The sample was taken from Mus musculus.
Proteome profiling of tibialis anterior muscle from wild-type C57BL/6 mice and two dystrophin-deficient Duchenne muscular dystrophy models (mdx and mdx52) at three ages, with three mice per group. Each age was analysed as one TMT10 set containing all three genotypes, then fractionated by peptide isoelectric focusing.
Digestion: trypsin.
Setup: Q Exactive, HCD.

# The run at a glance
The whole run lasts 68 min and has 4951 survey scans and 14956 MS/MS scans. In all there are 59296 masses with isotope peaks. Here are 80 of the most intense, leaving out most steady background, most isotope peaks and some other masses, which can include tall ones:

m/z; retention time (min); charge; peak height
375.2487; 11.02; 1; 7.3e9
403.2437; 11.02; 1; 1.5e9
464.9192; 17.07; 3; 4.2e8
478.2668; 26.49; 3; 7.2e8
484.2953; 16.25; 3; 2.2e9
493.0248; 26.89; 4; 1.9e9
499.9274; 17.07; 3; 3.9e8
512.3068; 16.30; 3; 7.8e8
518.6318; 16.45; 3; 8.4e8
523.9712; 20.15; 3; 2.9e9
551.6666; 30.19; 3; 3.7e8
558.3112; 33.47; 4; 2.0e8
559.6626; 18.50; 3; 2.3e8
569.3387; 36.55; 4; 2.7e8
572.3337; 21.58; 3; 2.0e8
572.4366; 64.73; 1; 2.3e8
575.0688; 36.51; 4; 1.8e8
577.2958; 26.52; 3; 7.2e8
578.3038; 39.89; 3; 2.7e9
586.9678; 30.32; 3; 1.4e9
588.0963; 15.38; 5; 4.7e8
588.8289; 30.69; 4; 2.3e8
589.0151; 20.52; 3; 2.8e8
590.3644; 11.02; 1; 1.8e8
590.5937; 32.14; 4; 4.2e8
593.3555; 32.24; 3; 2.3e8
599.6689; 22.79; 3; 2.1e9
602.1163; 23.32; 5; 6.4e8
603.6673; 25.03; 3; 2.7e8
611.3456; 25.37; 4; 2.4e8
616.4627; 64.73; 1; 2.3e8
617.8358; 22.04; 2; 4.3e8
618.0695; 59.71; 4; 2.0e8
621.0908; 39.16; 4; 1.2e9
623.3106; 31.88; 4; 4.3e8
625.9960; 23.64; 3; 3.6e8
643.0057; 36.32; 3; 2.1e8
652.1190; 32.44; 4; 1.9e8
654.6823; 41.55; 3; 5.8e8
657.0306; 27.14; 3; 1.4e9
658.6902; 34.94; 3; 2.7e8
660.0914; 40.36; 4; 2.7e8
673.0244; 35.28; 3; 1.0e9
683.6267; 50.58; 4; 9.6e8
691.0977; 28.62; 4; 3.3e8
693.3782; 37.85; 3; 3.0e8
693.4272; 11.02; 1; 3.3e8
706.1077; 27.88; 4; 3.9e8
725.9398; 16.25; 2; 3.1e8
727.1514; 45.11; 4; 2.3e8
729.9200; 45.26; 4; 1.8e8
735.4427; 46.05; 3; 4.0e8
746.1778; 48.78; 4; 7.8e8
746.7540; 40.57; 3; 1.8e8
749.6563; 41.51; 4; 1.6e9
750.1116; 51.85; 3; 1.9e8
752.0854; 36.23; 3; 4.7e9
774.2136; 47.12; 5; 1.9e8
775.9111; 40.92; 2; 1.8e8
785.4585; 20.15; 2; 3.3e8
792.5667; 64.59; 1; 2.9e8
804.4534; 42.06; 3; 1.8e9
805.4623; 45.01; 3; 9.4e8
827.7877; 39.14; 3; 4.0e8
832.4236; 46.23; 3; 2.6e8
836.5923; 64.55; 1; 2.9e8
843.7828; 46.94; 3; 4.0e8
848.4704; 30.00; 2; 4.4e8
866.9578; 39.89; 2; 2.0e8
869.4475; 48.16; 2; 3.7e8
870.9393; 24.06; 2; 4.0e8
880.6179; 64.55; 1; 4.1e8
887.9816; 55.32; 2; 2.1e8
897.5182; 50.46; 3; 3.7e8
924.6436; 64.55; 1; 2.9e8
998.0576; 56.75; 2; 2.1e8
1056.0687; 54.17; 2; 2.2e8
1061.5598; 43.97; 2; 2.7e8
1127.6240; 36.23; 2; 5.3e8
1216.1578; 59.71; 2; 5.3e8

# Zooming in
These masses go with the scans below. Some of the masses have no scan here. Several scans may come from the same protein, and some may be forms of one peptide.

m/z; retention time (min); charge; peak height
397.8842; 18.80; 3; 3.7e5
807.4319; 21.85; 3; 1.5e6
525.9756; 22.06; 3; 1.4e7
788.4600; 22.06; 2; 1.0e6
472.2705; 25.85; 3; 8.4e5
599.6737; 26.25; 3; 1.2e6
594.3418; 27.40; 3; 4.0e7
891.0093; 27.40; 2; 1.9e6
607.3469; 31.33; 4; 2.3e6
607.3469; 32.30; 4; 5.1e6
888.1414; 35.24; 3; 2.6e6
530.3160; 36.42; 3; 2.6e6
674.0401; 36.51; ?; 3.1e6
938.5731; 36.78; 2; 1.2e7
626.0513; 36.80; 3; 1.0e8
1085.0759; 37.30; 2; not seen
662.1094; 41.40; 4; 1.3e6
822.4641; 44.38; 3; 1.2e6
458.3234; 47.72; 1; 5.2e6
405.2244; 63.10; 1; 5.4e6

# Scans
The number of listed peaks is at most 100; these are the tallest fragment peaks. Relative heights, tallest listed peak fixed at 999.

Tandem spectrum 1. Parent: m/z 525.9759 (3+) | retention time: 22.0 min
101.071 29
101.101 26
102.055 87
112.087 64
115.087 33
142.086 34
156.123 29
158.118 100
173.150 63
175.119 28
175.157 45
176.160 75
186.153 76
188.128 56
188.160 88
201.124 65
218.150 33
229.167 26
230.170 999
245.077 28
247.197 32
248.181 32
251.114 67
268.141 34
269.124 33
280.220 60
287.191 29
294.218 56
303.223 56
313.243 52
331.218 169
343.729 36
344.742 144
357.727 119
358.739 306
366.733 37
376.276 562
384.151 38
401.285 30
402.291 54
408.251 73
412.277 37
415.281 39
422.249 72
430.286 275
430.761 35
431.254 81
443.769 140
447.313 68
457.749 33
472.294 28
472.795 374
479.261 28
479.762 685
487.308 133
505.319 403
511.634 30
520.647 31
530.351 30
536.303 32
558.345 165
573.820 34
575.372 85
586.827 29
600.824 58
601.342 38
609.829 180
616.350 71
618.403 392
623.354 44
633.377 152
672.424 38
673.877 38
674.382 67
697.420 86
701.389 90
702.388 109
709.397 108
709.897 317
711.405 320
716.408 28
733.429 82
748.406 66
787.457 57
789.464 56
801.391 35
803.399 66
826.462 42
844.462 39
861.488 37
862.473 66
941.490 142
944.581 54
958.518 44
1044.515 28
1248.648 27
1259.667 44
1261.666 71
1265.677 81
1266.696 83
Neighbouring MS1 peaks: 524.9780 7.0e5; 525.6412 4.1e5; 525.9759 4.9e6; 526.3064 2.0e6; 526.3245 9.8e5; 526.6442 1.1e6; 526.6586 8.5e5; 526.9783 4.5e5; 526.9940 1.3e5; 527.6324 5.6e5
What each peak is: 101.071 [imm Q], 102.055 [imm E], 112.087 [imm R-NH3], 230.170 [cleaved tag], 303.223 [a1], 331.218 [b1], 357.727 [b4++], 376.276 [y1], 402.291 [a2], 412.277 [b2-H2O], 422.249 [b5++], 430.286 [b2], 479.762 [b6++], 487.308 [y2-H2O], 505.319 [y2], 530.351 [a3], 536.303 [b7++], 558.345 [b3], 573.820 [y7++], 600.824 [b8++], 618.403 [y3], 623.354 [y8++], 697.420 [b4-NH3], 716.408 [y4-NH3], 733.429 [y4], 826.462 [b5-NH3], 844.462 [y5-H2O], 862.473 [y5], 941.490 [b6-NH3], 958.518 [b6]
Assignment: (+229.16)-TVQREDIEK(+229.16)
Probability: 0.99
Could also be: nothing close

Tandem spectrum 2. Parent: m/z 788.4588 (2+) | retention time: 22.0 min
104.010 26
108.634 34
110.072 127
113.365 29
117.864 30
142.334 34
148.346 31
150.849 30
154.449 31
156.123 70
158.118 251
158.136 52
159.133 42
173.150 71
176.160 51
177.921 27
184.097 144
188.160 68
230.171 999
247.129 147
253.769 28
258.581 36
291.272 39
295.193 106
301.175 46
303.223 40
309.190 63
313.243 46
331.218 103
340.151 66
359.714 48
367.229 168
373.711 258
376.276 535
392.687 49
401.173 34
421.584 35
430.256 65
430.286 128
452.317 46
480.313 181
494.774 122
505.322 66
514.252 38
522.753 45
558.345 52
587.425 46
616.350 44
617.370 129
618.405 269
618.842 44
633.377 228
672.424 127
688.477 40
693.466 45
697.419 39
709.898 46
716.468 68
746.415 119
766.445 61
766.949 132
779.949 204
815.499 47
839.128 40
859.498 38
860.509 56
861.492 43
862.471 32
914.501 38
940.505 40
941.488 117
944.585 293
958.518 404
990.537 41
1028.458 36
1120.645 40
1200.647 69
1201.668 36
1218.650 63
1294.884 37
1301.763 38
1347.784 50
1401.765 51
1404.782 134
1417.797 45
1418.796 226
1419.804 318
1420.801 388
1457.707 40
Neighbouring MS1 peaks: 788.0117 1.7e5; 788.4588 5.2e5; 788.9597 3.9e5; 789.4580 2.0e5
The same neutral mass as scan 1, in a different charge state and at about the same time. Recurring here: scan 1's b1, b2, b3, b6, y1, y2, y3 and y5.
What each peak is: 230.171 [cleaved tag], 303.223 [a1], 331.218 [b1], 376.276 [y1], 430.286 [b2], 505.322 [y2], 558.345 [b3], 618.405 [y3], 697.419 [b4-NH3], 779.949 [precursor-NH3++], 862.471 [y5], 940.505 [b6-H2O], 941.488 [b6-NH3], 958.518 [b6], 1200.647 [b8]
Assignment: (+229.16)-TVQREDIEK(+229.16)
Probability: 0.99
Could also be: nothing close

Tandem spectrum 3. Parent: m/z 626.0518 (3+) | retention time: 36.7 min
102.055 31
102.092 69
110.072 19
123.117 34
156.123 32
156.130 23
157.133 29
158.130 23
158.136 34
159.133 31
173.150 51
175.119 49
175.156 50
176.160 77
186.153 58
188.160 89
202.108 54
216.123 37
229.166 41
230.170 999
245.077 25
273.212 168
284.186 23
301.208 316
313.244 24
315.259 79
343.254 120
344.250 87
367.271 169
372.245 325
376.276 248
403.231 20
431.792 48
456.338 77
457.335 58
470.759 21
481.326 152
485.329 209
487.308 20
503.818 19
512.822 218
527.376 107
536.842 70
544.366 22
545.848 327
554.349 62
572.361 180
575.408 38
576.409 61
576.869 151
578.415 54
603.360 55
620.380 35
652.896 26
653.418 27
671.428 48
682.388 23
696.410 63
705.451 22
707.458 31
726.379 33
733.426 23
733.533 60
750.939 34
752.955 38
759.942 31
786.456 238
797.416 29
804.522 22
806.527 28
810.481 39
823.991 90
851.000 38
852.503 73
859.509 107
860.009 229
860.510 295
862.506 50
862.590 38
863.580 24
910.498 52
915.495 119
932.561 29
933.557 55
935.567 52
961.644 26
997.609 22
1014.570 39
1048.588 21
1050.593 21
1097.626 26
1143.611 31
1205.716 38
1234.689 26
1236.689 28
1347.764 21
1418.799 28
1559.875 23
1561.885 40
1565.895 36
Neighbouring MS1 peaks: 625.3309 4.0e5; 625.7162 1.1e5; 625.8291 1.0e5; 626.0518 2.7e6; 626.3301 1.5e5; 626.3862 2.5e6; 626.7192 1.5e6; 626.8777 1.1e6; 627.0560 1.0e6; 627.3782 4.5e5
What each peak is: 102.055 [imm E], 230.170 [cleaved tag], 245.077 [int DE], 273.212 [a1], 301.208 [b1], 344.250 [a2], 367.271 [y2++], 372.245 [b2], 376.276 [y1], 431.792 [y3++], 457.335 [a3], 481.326 [y4++], 485.329 [b3], 487.308 [int EK(+229.16)], 536.842 [y5-H2O++], 544.366 [a4], 545.848 [y5++], 554.349 [b4-H2O], 572.361 [b4], 603.360 [y6++], 620.380 [precursor-NH3+++], 652.896 [y7++], 653.418 [b5-H2O], 671.428 [b5], 696.410 [y8++], 733.533 [y2], 750.939 [b10++], 752.955 [y9++], 786.456 [b6], 915.495 [b7], 961.644 [y4], 1014.570 [b8], 1143.611 [b9], 1205.716 [y6]
Assignment: (+229.16)-AALSVDEVEK(+229.16)K(+229.16)
Probability: 0.99
Could also be: nothing close

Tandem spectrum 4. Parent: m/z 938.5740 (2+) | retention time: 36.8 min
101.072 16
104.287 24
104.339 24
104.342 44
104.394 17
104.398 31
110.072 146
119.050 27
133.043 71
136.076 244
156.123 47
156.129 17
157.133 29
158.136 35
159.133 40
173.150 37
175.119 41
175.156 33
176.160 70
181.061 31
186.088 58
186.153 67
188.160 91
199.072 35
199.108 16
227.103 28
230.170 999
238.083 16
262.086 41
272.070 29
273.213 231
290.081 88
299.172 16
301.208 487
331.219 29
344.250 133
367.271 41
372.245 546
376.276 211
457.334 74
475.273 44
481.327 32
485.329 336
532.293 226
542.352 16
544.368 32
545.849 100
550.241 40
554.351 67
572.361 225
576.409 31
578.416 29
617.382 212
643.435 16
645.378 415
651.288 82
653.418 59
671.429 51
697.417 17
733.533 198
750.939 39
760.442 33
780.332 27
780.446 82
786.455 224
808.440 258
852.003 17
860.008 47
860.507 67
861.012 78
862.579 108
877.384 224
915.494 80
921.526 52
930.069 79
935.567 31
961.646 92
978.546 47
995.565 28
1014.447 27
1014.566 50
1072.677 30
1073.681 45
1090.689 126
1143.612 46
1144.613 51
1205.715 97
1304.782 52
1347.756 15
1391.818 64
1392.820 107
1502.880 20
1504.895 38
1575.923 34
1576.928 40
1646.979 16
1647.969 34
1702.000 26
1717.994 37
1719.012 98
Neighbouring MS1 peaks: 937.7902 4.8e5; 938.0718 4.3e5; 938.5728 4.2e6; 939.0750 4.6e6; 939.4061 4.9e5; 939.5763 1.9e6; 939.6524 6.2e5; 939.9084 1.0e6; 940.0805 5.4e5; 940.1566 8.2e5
The same neutral mass as scan 3, at another charge and at about the same time. Shared peaks include that scan's b8, b9, b10++, y1, y2, y4, y5++ and y6.
What each peak is: 230.170 [cleaved tag], 273.213 [a1], 301.208 [b1], 344.250 [a2], 372.245 [b2], 376.276 [y1], 457.334 [a3], 485.329 [b3], 544.368 [a4], 545.849 [y5++], 554.351 [b4-H2O], 572.361 [b4], 643.435 [a5], 653.418 [b5-H2O], 671.429 [b5], 733.533 [y2], 750.939 [b10++], 786.455 [b6], 862.579 [y3], 915.494 [b7], 961.646 [y4], 1014.566 [b8], 1072.677 [y5-H2O], 1090.689 [y5], 1143.612 [b9], 1144.613 [b9 M+1], 1205.715 [y6], 1304.782 [y7], 1391.818 [y8], 1392.820 [y8 M+1], 1504.895 [y9], 1575.923 [y10], 1576.928 [y10 M+1]
Assignment: (+229.16)-AALSVDEVEK(+229.16)K(+229.16)
Probability: 0.99
Could also be: nothing close

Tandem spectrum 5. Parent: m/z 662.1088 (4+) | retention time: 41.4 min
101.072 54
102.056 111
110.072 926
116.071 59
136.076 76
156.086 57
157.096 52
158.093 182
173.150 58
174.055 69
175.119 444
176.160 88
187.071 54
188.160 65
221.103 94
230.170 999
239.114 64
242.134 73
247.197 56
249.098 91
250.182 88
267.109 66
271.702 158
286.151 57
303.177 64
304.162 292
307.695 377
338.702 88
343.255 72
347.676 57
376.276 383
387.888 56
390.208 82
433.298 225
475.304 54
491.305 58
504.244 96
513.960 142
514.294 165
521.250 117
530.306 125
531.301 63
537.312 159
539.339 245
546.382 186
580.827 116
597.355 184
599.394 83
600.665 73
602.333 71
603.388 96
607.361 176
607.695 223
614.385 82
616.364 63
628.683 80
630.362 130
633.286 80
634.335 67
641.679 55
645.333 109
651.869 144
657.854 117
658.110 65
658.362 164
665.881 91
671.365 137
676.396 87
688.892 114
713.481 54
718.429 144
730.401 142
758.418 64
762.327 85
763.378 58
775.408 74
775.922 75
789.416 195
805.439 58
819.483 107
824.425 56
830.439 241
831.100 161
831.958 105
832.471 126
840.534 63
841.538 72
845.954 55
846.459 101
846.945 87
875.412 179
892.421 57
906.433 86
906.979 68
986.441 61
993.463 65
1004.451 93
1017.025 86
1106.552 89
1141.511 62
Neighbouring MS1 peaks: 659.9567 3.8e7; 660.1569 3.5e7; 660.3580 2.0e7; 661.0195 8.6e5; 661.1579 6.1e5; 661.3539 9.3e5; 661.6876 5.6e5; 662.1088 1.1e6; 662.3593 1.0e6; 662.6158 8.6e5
What each peak is: 101.072 [imm Q], 102.056 [imm E], 158.093 [y1-NH3], 175.119 [y1], 230.170 [cleaved tag], 250.182 [b2++], 286.151 [y3-NH3], 303.177 [y3], 307.695 [b3++], 343.255 [b1], 390.208 [y4], 513.960 [b10+++], 514.294 [b10+++ M+1], 521.250 [y5], 597.355 [b3-NH3], 614.385 [b3], 634.335 [y6], 657.854 [precursor-NH3++++], 658.110 [precursor-NH3++++ M+1], 658.362 [precursor-NH3++++ M+2], 671.365 [b14+++], 763.378 [y7], 846.945 [y14++], 892.421 [y8], 993.463 [y9], 1106.552 [y10]
Assignment: (+229.16)-IRDPNQGGK(+229.16)DITEEIMSGAR
Probability: 0.99
Could also be: nothing close

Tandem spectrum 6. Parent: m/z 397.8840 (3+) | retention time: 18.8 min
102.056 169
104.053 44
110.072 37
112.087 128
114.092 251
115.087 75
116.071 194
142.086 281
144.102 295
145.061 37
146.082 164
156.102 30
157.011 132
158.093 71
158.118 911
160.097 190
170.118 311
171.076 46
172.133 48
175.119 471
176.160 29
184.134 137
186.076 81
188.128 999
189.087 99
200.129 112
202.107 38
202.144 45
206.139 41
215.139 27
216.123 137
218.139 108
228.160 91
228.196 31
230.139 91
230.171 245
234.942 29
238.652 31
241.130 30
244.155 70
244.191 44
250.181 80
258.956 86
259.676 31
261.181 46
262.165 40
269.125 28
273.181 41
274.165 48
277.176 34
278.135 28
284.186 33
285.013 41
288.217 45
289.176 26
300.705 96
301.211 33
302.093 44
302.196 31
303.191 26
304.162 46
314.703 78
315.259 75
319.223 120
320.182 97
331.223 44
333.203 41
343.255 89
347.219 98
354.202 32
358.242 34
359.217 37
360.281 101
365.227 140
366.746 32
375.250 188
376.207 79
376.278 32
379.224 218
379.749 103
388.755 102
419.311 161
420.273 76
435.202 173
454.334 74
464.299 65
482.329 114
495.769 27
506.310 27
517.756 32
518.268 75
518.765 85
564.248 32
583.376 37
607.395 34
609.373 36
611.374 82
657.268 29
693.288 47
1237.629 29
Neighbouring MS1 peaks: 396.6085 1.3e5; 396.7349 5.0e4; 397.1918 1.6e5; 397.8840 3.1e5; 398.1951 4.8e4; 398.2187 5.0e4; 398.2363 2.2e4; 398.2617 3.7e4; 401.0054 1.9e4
What each peak is: 102.056 [imm E], 104.053 [imm M], 112.087 [imm R-NH3], 158.093 [y1-NH3], 175.119 [y1], 230.171 [cleaved tag], 250.181 [b2++], 304.162 [y2], 314.703 [b3++], 315.259 [a1], 343.255 [b1], 379.224 [b4++], 435.202 [y3], 482.329 [b2-NH3], 564.248 [y4], 611.374 [b3-NH3], 693.288 [y5]
Assignment: (+229.16)-LREEMER
Probability: 0.99
Could also be: nothing close

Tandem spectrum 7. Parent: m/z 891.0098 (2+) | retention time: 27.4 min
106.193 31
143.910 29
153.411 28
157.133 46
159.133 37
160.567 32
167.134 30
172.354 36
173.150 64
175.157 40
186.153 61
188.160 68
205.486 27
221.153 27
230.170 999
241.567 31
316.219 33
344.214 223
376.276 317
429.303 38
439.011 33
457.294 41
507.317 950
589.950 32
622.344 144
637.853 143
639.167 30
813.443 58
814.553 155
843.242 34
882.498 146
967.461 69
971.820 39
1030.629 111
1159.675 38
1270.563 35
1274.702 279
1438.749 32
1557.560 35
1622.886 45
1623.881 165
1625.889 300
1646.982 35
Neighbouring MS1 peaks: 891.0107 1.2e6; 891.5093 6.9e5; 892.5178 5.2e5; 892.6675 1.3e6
What each peak is: 230.170 [cleaved tag], 316.219 [a1], 344.214 [b1], 376.276 [y1], 429.303 [a2], 457.294 [b2], 507.317 [y2], 622.344 [y3], 637.853 [b7++], 814.553 [b3], 882.498 [precursor-NH3++], 967.461 [y6], 1030.629 [b5], 1159.675 [b6], 1274.702 [b7]
Assignment: (+229.16)-NLK(+229.16)SEEDMK(+229.16)
Probability: 0.99
Could also be: nothing close

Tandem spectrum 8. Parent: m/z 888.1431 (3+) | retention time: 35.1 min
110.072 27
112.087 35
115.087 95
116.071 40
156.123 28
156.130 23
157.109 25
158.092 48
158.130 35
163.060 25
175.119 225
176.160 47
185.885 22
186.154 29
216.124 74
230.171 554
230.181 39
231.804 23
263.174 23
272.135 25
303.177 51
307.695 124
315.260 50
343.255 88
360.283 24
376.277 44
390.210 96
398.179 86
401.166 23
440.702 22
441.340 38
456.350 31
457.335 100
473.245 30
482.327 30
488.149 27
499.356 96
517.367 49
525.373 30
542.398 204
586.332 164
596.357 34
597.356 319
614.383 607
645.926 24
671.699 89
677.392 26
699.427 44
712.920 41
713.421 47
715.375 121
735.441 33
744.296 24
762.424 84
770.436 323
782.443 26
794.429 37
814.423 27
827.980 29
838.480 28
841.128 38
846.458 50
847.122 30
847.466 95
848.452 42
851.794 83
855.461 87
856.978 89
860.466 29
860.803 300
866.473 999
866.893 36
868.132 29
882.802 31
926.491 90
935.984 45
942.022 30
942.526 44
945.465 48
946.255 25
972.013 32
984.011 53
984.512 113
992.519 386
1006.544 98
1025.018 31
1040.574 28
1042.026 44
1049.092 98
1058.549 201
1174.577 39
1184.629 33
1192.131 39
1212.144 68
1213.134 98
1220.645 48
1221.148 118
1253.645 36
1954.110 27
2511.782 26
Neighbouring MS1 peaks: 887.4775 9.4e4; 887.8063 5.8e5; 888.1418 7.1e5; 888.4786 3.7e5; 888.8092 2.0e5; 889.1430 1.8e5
What each peak is: 112.087 [imm R-NH3], 157.109 [y1-H2O], 158.092 [y1-NH3], 175.119 [y1], 230.171 [cleaved tag], 303.177 [y3], 307.695 [b3++], 315.260 [a1], 343.255 [b1], 390.210 [y4], 473.245 [y5-CH4SO], 482.327 [b2-NH3], 499.356 [b2], 586.332 [y6-CH4SO], 597.356 [b3-NH3], 614.383 [b3], 712.920 [b9++], 713.421 [b9++ M+1], 715.375 [y7-CH4SO], 770.436 [b10++], 866.473 [precursor-CH4SO+++], 942.022 [b13++], 942.526 [b13++ M+1], 945.465 [y9-CH4SO], 1006.544 [b14++], 1058.549 [y10-CH4SO]
Assignment: (+229.16)-IRDPNQGGK(+229.16)DITEEIM(+15.99)SGAR picked at isotope +1
Probability: 0.99
Could also be: nothing close

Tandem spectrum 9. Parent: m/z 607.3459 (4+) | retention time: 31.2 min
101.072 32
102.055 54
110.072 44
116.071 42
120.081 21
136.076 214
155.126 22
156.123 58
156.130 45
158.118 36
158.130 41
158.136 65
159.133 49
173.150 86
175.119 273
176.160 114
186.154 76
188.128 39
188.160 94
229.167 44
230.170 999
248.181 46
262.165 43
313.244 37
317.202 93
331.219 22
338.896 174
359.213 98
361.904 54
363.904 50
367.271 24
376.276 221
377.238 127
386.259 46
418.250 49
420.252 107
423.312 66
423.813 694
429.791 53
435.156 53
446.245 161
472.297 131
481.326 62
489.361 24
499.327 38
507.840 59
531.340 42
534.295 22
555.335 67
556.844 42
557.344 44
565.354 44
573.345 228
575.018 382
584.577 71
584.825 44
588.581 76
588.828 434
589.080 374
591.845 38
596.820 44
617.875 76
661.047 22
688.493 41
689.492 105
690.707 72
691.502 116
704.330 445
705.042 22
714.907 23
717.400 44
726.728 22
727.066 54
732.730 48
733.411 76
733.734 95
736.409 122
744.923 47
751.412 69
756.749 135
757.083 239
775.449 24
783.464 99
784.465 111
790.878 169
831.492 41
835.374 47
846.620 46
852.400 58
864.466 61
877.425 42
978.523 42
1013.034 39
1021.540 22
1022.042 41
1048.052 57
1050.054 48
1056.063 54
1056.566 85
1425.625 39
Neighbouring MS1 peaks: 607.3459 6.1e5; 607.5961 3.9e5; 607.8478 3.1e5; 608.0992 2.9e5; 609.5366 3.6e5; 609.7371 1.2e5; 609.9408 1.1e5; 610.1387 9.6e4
What each peak is: 102.055 [imm E], 230.170 [cleaved tag], 317.202 [b1], 367.271 [y2++], 376.276 [y1], 418.250 [a2], 423.813 [y3++], 446.245 [b2], 481.326 [y4++], 531.340 [y8+++], 575.018 [y9+++], 596.820 [b6++], 617.875 [y7++], 661.047 [y11+++], 704.330 [b4], 790.878 [b10++], 835.374 [b5], 846.620 [y3]
Assignment: (+229.16)-SEE(+14.02)DMK(+229.16)GSEDLK(+229.16)K(+229.16)
Probability: 0.70
Could also be: (+229.16)-SEED(+14.02)MK(+229.16)GSEDLK(+229.16)K(+229.16) 0.15

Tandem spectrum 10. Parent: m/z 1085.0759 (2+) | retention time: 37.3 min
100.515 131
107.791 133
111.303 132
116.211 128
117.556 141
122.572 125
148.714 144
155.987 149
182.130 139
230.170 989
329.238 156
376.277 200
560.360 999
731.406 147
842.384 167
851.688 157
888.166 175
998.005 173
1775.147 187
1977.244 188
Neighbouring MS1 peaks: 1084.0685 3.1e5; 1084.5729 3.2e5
What each peak is: none made
Assignment: none found

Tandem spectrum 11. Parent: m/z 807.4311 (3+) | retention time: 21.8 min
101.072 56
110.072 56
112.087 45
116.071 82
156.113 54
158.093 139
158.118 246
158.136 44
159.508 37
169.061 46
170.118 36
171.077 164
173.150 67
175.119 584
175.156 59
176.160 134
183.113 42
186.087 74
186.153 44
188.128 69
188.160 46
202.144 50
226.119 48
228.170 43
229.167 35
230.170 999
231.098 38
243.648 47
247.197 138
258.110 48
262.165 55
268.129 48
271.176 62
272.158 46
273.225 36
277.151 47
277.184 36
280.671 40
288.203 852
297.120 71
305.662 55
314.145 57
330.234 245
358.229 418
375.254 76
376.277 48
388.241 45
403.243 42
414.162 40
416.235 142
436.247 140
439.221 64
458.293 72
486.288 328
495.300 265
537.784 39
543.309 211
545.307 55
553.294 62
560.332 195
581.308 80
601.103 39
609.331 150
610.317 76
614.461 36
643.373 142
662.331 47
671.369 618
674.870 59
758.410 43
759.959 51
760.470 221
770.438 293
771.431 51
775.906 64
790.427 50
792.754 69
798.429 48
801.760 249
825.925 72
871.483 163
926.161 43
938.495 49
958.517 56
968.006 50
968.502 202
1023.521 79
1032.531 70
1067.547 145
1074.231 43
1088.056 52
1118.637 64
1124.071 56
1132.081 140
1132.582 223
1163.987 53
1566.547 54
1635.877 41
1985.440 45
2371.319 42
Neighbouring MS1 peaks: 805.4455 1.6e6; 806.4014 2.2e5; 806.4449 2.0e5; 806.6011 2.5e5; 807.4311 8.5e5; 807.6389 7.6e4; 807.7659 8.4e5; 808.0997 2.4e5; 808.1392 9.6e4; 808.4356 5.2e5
What each peak is: 101.072 [imm Q], 112.087 [imm R-NH3], 158.093 [y1-NH3], 175.119 [y1], 186.087 [int QG], 230.170 [cleaved tag], 231.098 [int TE], 258.110 [int QE], 271.176 [y2-NH3], 288.203 [y2], 314.145 [int QGQ], 330.234 [a1], 358.229 [b1], 458.293 [a2], 486.288 [b2], 495.300 [y6++], 543.309 [b3], 545.307 [y4], 643.373 [a4], 671.369 [b4], 674.870 [y9++], 770.438 [b5], 801.760 [precursor-NH3+++], 825.925 [y12++], 871.483 [b6], 938.495 [b13++], 958.517 [b7], 968.006 [y15++], 1023.521 [y16-NH3++], 1118.637 [y7]
Assignment: (+229.16)-QQGQVTSNTEESK(+229.16)QELR
Probability: 0.99
Could also be: nothing close

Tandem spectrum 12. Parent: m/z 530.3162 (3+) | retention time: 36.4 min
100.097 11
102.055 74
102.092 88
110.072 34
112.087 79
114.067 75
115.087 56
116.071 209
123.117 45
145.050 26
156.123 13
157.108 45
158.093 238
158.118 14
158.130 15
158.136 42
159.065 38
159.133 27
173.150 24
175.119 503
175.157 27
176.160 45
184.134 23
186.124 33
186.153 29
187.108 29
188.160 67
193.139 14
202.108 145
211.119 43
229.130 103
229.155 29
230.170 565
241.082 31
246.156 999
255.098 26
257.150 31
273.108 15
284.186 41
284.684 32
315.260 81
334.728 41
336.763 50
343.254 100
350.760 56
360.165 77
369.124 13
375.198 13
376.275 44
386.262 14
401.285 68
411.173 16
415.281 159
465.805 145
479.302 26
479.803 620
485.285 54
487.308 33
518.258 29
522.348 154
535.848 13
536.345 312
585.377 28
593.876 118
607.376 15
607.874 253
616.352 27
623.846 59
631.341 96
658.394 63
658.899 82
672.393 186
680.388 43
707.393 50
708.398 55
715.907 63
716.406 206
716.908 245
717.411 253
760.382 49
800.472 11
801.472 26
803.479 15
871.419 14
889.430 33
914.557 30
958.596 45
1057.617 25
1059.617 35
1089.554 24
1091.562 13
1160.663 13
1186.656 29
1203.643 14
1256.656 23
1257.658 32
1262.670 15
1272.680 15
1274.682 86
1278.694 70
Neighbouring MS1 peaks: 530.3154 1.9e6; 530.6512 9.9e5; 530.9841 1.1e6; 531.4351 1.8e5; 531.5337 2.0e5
What each peak is: 102.055 [imm E], 112.087 [imm R-NH3], 157.108 [y1-H2O], 158.093 [y1-NH3], 175.119 [y1], 229.130 [y2-NH3], 229.155 [int LE(+14.02)-CO], 230.170 [cleaved tag], 246.156 [y2], 255.098 [int E(+14.02)E-H2O], 257.150 [int LE(+14.02)], 273.108 [int E(+14.02)E], 315.260 [a1], 343.254 [b1], 350.760 [b2++], 375.198 [y3], 415.281 [b3++], 479.803 [b4++], 487.308 [int K(+229.16)E], 518.258 [y4], 536.345 [b5++], 607.874 [b6++], 616.352 [int K(+229.16)EE], 623.846 [y8++], 631.341 [y5], 672.393 [b7++], 760.382 [y6], 871.419 [y7-H2O], 889.430 [y7], 958.596 [b4]
Assignment: (+229.16)-LK(+229.16)EELE(+14.02)EAR
Probability: 0.90
Could also be: nothing close

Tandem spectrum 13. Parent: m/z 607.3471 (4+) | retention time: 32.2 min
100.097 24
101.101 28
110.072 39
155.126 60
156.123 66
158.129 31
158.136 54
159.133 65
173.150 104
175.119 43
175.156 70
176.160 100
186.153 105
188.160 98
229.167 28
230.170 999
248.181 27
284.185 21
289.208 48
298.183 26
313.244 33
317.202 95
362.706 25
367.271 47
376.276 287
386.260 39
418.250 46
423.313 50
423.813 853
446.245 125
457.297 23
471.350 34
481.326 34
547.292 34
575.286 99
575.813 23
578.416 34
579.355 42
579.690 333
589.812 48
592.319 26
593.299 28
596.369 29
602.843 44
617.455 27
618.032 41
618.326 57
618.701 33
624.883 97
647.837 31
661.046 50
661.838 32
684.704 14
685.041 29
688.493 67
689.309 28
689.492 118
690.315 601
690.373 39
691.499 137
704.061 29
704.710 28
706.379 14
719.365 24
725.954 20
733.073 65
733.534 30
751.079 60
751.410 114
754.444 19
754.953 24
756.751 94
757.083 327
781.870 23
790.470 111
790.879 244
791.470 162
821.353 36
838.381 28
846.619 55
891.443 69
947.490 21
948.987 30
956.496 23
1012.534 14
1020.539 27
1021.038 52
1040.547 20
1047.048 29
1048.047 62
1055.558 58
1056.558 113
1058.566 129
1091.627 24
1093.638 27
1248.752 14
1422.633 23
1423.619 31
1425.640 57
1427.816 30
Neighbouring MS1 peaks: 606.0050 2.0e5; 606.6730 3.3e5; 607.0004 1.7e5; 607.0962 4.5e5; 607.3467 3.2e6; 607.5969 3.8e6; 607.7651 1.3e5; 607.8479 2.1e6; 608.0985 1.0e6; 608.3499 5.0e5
What each peak is: 230.170 [cleaved tag], 289.208 [a1], 317.202 [b1], 367.271 [y2++], 376.276 [y1], 418.250 [a2], 423.813 [y3++], 446.245 [b2], 471.350 [int LK(+229.16)], 481.326 [y4++], 547.292 [a3], 575.286 [b3], 579.690 [y9+++], 589.812 [b6++], 596.369 [y6++], 602.843 [precursor-H2O++++], 618.032 [y10+++], 618.326 [b7++], 624.883 [y7++], 661.046 [y11+++], 661.838 [b8++], 690.315 [b4], 704.061 [y12+++], 733.534 [y2], 781.870 [b10-H2O++], 790.879 [b10++], 821.353 [b5], 846.619 [y3], 1248.752 [y7]
Assignment: (+229.16)-SEEDMK(+229.16)GSE(+14.02)DLK(+229.16)K(+229.16)
Probability: 0.85
Could also be: something unlisted 0.15

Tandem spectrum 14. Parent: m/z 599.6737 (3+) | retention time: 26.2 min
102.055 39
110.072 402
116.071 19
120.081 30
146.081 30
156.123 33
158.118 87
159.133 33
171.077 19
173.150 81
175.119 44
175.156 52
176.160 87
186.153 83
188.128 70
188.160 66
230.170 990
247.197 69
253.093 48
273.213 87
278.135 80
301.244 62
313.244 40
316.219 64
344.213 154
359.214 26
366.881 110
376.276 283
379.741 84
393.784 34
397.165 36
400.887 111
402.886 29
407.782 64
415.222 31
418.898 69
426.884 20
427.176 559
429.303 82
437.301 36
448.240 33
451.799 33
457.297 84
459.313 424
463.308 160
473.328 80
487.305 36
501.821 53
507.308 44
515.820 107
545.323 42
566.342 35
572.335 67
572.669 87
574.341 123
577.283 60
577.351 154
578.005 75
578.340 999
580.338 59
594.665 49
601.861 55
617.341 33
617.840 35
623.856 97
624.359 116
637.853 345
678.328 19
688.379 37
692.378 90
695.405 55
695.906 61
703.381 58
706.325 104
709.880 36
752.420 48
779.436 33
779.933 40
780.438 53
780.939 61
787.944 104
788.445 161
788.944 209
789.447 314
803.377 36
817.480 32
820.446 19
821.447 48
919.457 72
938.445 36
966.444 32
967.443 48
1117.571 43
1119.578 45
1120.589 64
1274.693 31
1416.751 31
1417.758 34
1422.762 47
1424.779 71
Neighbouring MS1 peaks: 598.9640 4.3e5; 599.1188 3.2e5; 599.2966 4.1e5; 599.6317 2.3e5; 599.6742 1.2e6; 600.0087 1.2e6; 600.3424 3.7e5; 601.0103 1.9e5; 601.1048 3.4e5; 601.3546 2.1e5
Compared with scan 7, this peptide measures about 15.99 Da heavier. Shared peaks include that scan's b1, b2, b7, b7++ and y1.
What each peak is: 102.055 [imm E], 230.170 [cleaved tag], 316.219 [a1], 344.213 [b1], 376.276 [y1], 407.782 [b3++], 429.303 [a2], 457.297 [b2], 459.313 [y2-CH4SO], 507.308 [b5-NH3++], 515.820 [b5++], 574.341 [y3-CH4SO], 578.340 [precursor-CH4SO+++], 580.338 [b6++], 637.853 [b7++], 703.381 [y4-CH4SO], 919.457 [y6-CH4SO], 1274.693 [b7]
Assignment: (+229.16)-NLK(+229.16)SEEDM(+15.99)K(+229.16)
Probability: 0.90
Could also be: nothing close

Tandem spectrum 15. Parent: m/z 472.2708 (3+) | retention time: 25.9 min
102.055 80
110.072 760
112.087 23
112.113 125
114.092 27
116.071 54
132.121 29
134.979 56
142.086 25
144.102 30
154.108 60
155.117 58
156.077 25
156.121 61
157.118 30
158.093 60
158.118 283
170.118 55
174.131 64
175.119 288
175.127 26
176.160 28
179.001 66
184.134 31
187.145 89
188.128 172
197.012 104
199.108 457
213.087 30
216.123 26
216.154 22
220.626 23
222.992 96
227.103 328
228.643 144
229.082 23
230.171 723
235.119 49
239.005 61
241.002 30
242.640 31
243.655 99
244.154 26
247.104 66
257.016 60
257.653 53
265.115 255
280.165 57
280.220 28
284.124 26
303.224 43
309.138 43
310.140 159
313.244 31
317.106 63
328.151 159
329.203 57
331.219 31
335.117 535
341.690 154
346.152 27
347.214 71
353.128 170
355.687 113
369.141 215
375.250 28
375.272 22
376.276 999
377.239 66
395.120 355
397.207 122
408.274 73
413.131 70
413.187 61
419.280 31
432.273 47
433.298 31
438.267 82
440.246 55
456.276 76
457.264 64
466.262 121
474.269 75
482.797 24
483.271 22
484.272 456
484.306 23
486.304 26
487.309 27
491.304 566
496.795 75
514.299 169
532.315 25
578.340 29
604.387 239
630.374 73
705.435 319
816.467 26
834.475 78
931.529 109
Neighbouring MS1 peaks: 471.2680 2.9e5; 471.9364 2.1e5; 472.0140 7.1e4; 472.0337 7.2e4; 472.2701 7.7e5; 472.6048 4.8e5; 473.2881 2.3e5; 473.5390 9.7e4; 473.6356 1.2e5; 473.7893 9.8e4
What each peak is: 102.055 [imm E], 110.072 [imm H], 230.171 [cleaved tag], 242.640 [b2++], 303.224 [a1], 310.140 [int PET-H2O], 328.151 [int PET], 331.219 [b1], 355.687 [b4++], 376.276 [y1], 397.207 [b5-H2O++], 456.276 [a2], 457.264 [y6-H2O++], 484.272 [b2], 491.304 [y2], 604.387 [y3], 705.435 [y4], 816.467 [y5-H2O], 834.475 [y5], 931.529 [y6]
Assignment: (+229.16)-TH(+15.99)PETLDK(+229.16)
Probability: 0.45
Could also be: something unlisted 0.55

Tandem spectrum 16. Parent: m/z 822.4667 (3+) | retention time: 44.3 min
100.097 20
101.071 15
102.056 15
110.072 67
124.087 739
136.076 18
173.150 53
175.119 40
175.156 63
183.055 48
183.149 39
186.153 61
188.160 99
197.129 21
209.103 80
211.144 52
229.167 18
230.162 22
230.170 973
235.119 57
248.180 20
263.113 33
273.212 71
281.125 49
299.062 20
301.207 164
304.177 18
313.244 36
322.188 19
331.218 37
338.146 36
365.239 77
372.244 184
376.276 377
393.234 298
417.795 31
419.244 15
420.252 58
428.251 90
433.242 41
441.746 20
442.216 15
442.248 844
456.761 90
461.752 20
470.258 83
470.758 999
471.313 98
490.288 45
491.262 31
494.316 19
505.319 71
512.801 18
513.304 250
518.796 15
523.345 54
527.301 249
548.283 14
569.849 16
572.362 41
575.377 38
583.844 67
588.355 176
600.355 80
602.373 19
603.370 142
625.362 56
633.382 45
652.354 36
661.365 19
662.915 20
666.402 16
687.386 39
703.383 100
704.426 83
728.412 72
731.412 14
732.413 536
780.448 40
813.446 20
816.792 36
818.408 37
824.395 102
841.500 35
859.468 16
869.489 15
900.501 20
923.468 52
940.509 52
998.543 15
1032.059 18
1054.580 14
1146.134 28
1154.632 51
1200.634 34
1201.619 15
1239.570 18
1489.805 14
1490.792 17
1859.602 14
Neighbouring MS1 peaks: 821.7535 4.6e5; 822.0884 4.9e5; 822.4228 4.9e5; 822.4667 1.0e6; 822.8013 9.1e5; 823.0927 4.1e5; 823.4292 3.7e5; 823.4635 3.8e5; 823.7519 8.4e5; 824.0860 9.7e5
What each peak is: 101.071 [imm Q], 102.056 [imm E], 230.170 [cleaved tag], 273.212 [a1], 301.207 [b1], 372.244 [b2], 376.276 [y1], 471.313 [b3], 523.345 [y2], 572.362 [a4], 600.355 [b4], 633.382 [y6++], 666.402 [y3], 728.412 [b5], 780.448 [y4], 816.792 [precursor-NH3+++], 841.500 [b6], 869.489 [y10++], 900.501 [b12++], 1200.634 [b9]
Assignment: (+229.16)-AAVEQLTEEQK(+229.16)NE(+14.02)FK(+229.16)
Probability: 0.40
Could also be: something unlisted 0.60

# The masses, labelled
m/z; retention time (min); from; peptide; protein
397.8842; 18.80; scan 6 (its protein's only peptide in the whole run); (+229.16)-LREEMER; Dnm1 (or a close relative) (rests on one peptide)
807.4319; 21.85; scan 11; (+229.16)-QQGQVTSNTEESK(+229.16)QELR; Xirp2
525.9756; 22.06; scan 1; (+229.16)-TVQREDIEK(+229.16); Xirp2
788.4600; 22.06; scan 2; (+229.16)-TVQREDIEK(+229.16); Xirp2
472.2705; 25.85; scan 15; (+229.16)-TH(+15.99)PETLDK(+229.16) (only a guess); Mb, if the peptide is right
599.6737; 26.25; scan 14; (+229.16)-NLK(+229.16)SEEDM(+15.99)K(+229.16); Mb
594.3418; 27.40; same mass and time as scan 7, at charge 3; (+229.16)-NLK(+229.16)SEEDMK(+229.16); Mb
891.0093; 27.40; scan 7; (+229.16)-NLK(+229.16)SEEDMK(+229.16); Mb
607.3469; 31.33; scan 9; (+229.16)-SEE(+14.02)DMK(+229.16)GSEDLK(+229.16)K(+229.16) (site uncertain); Mb
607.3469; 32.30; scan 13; (+229.16)-SEEDMK(+229.16)GSE(+14.02)DLK(+229.16)K(+229.16); Mb
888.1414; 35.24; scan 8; (+229.16)-IRDPNQGGK(+229.16)DITEEIM(+15.99)SGAR picked at isotope +1; Eif4g1
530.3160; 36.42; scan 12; (+229.16)-LK(+229.16)EELE(+14.02)EAR; Eif4g1
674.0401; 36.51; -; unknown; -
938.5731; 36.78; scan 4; (+229.16)-AALSVDEVEK(+229.16)K(+229.16); Eif4g1
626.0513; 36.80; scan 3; (+229.16)-AALSVDEVEK(+229.16)K(+229.16); Eif4g1
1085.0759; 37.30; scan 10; unknown; -
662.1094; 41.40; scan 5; (+229.16)-IRDPNQGGK(+229.16)DITEEIMSGAR; Eif4g1
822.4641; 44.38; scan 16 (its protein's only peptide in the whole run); (+229.16)-AAVEQLTEEQK(+229.16)NE(+14.02)FK(+229.16) (only a guess); Tnnc1, if the peptide is right (rests on one peptide)
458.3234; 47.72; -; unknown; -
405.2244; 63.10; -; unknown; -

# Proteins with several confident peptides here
- Scans 1, 2 and 11: 2 peptides of Xin actin-binding repeat-containing protein 2 (Xirp2, Q4U4S6). These scans cover residues 527-535 and 2645-2661 of its 3784 residues.
- Scans 3, 4, 5, 8 and 12: 3 peptides of Eukaryotic translation initiation factor 4 gamma 1 (Eif4g1, Q6NZJ6). These scans cover residues 189-208, 884-892 and 1235-1245 of its 1600 residues.
- Scans 7, 9, 13 and 14: 2 peptides of Myoglobin (Mb, P04247). These scans cover residues 49-64 of its 154 residues. Scan 15 may belong here too.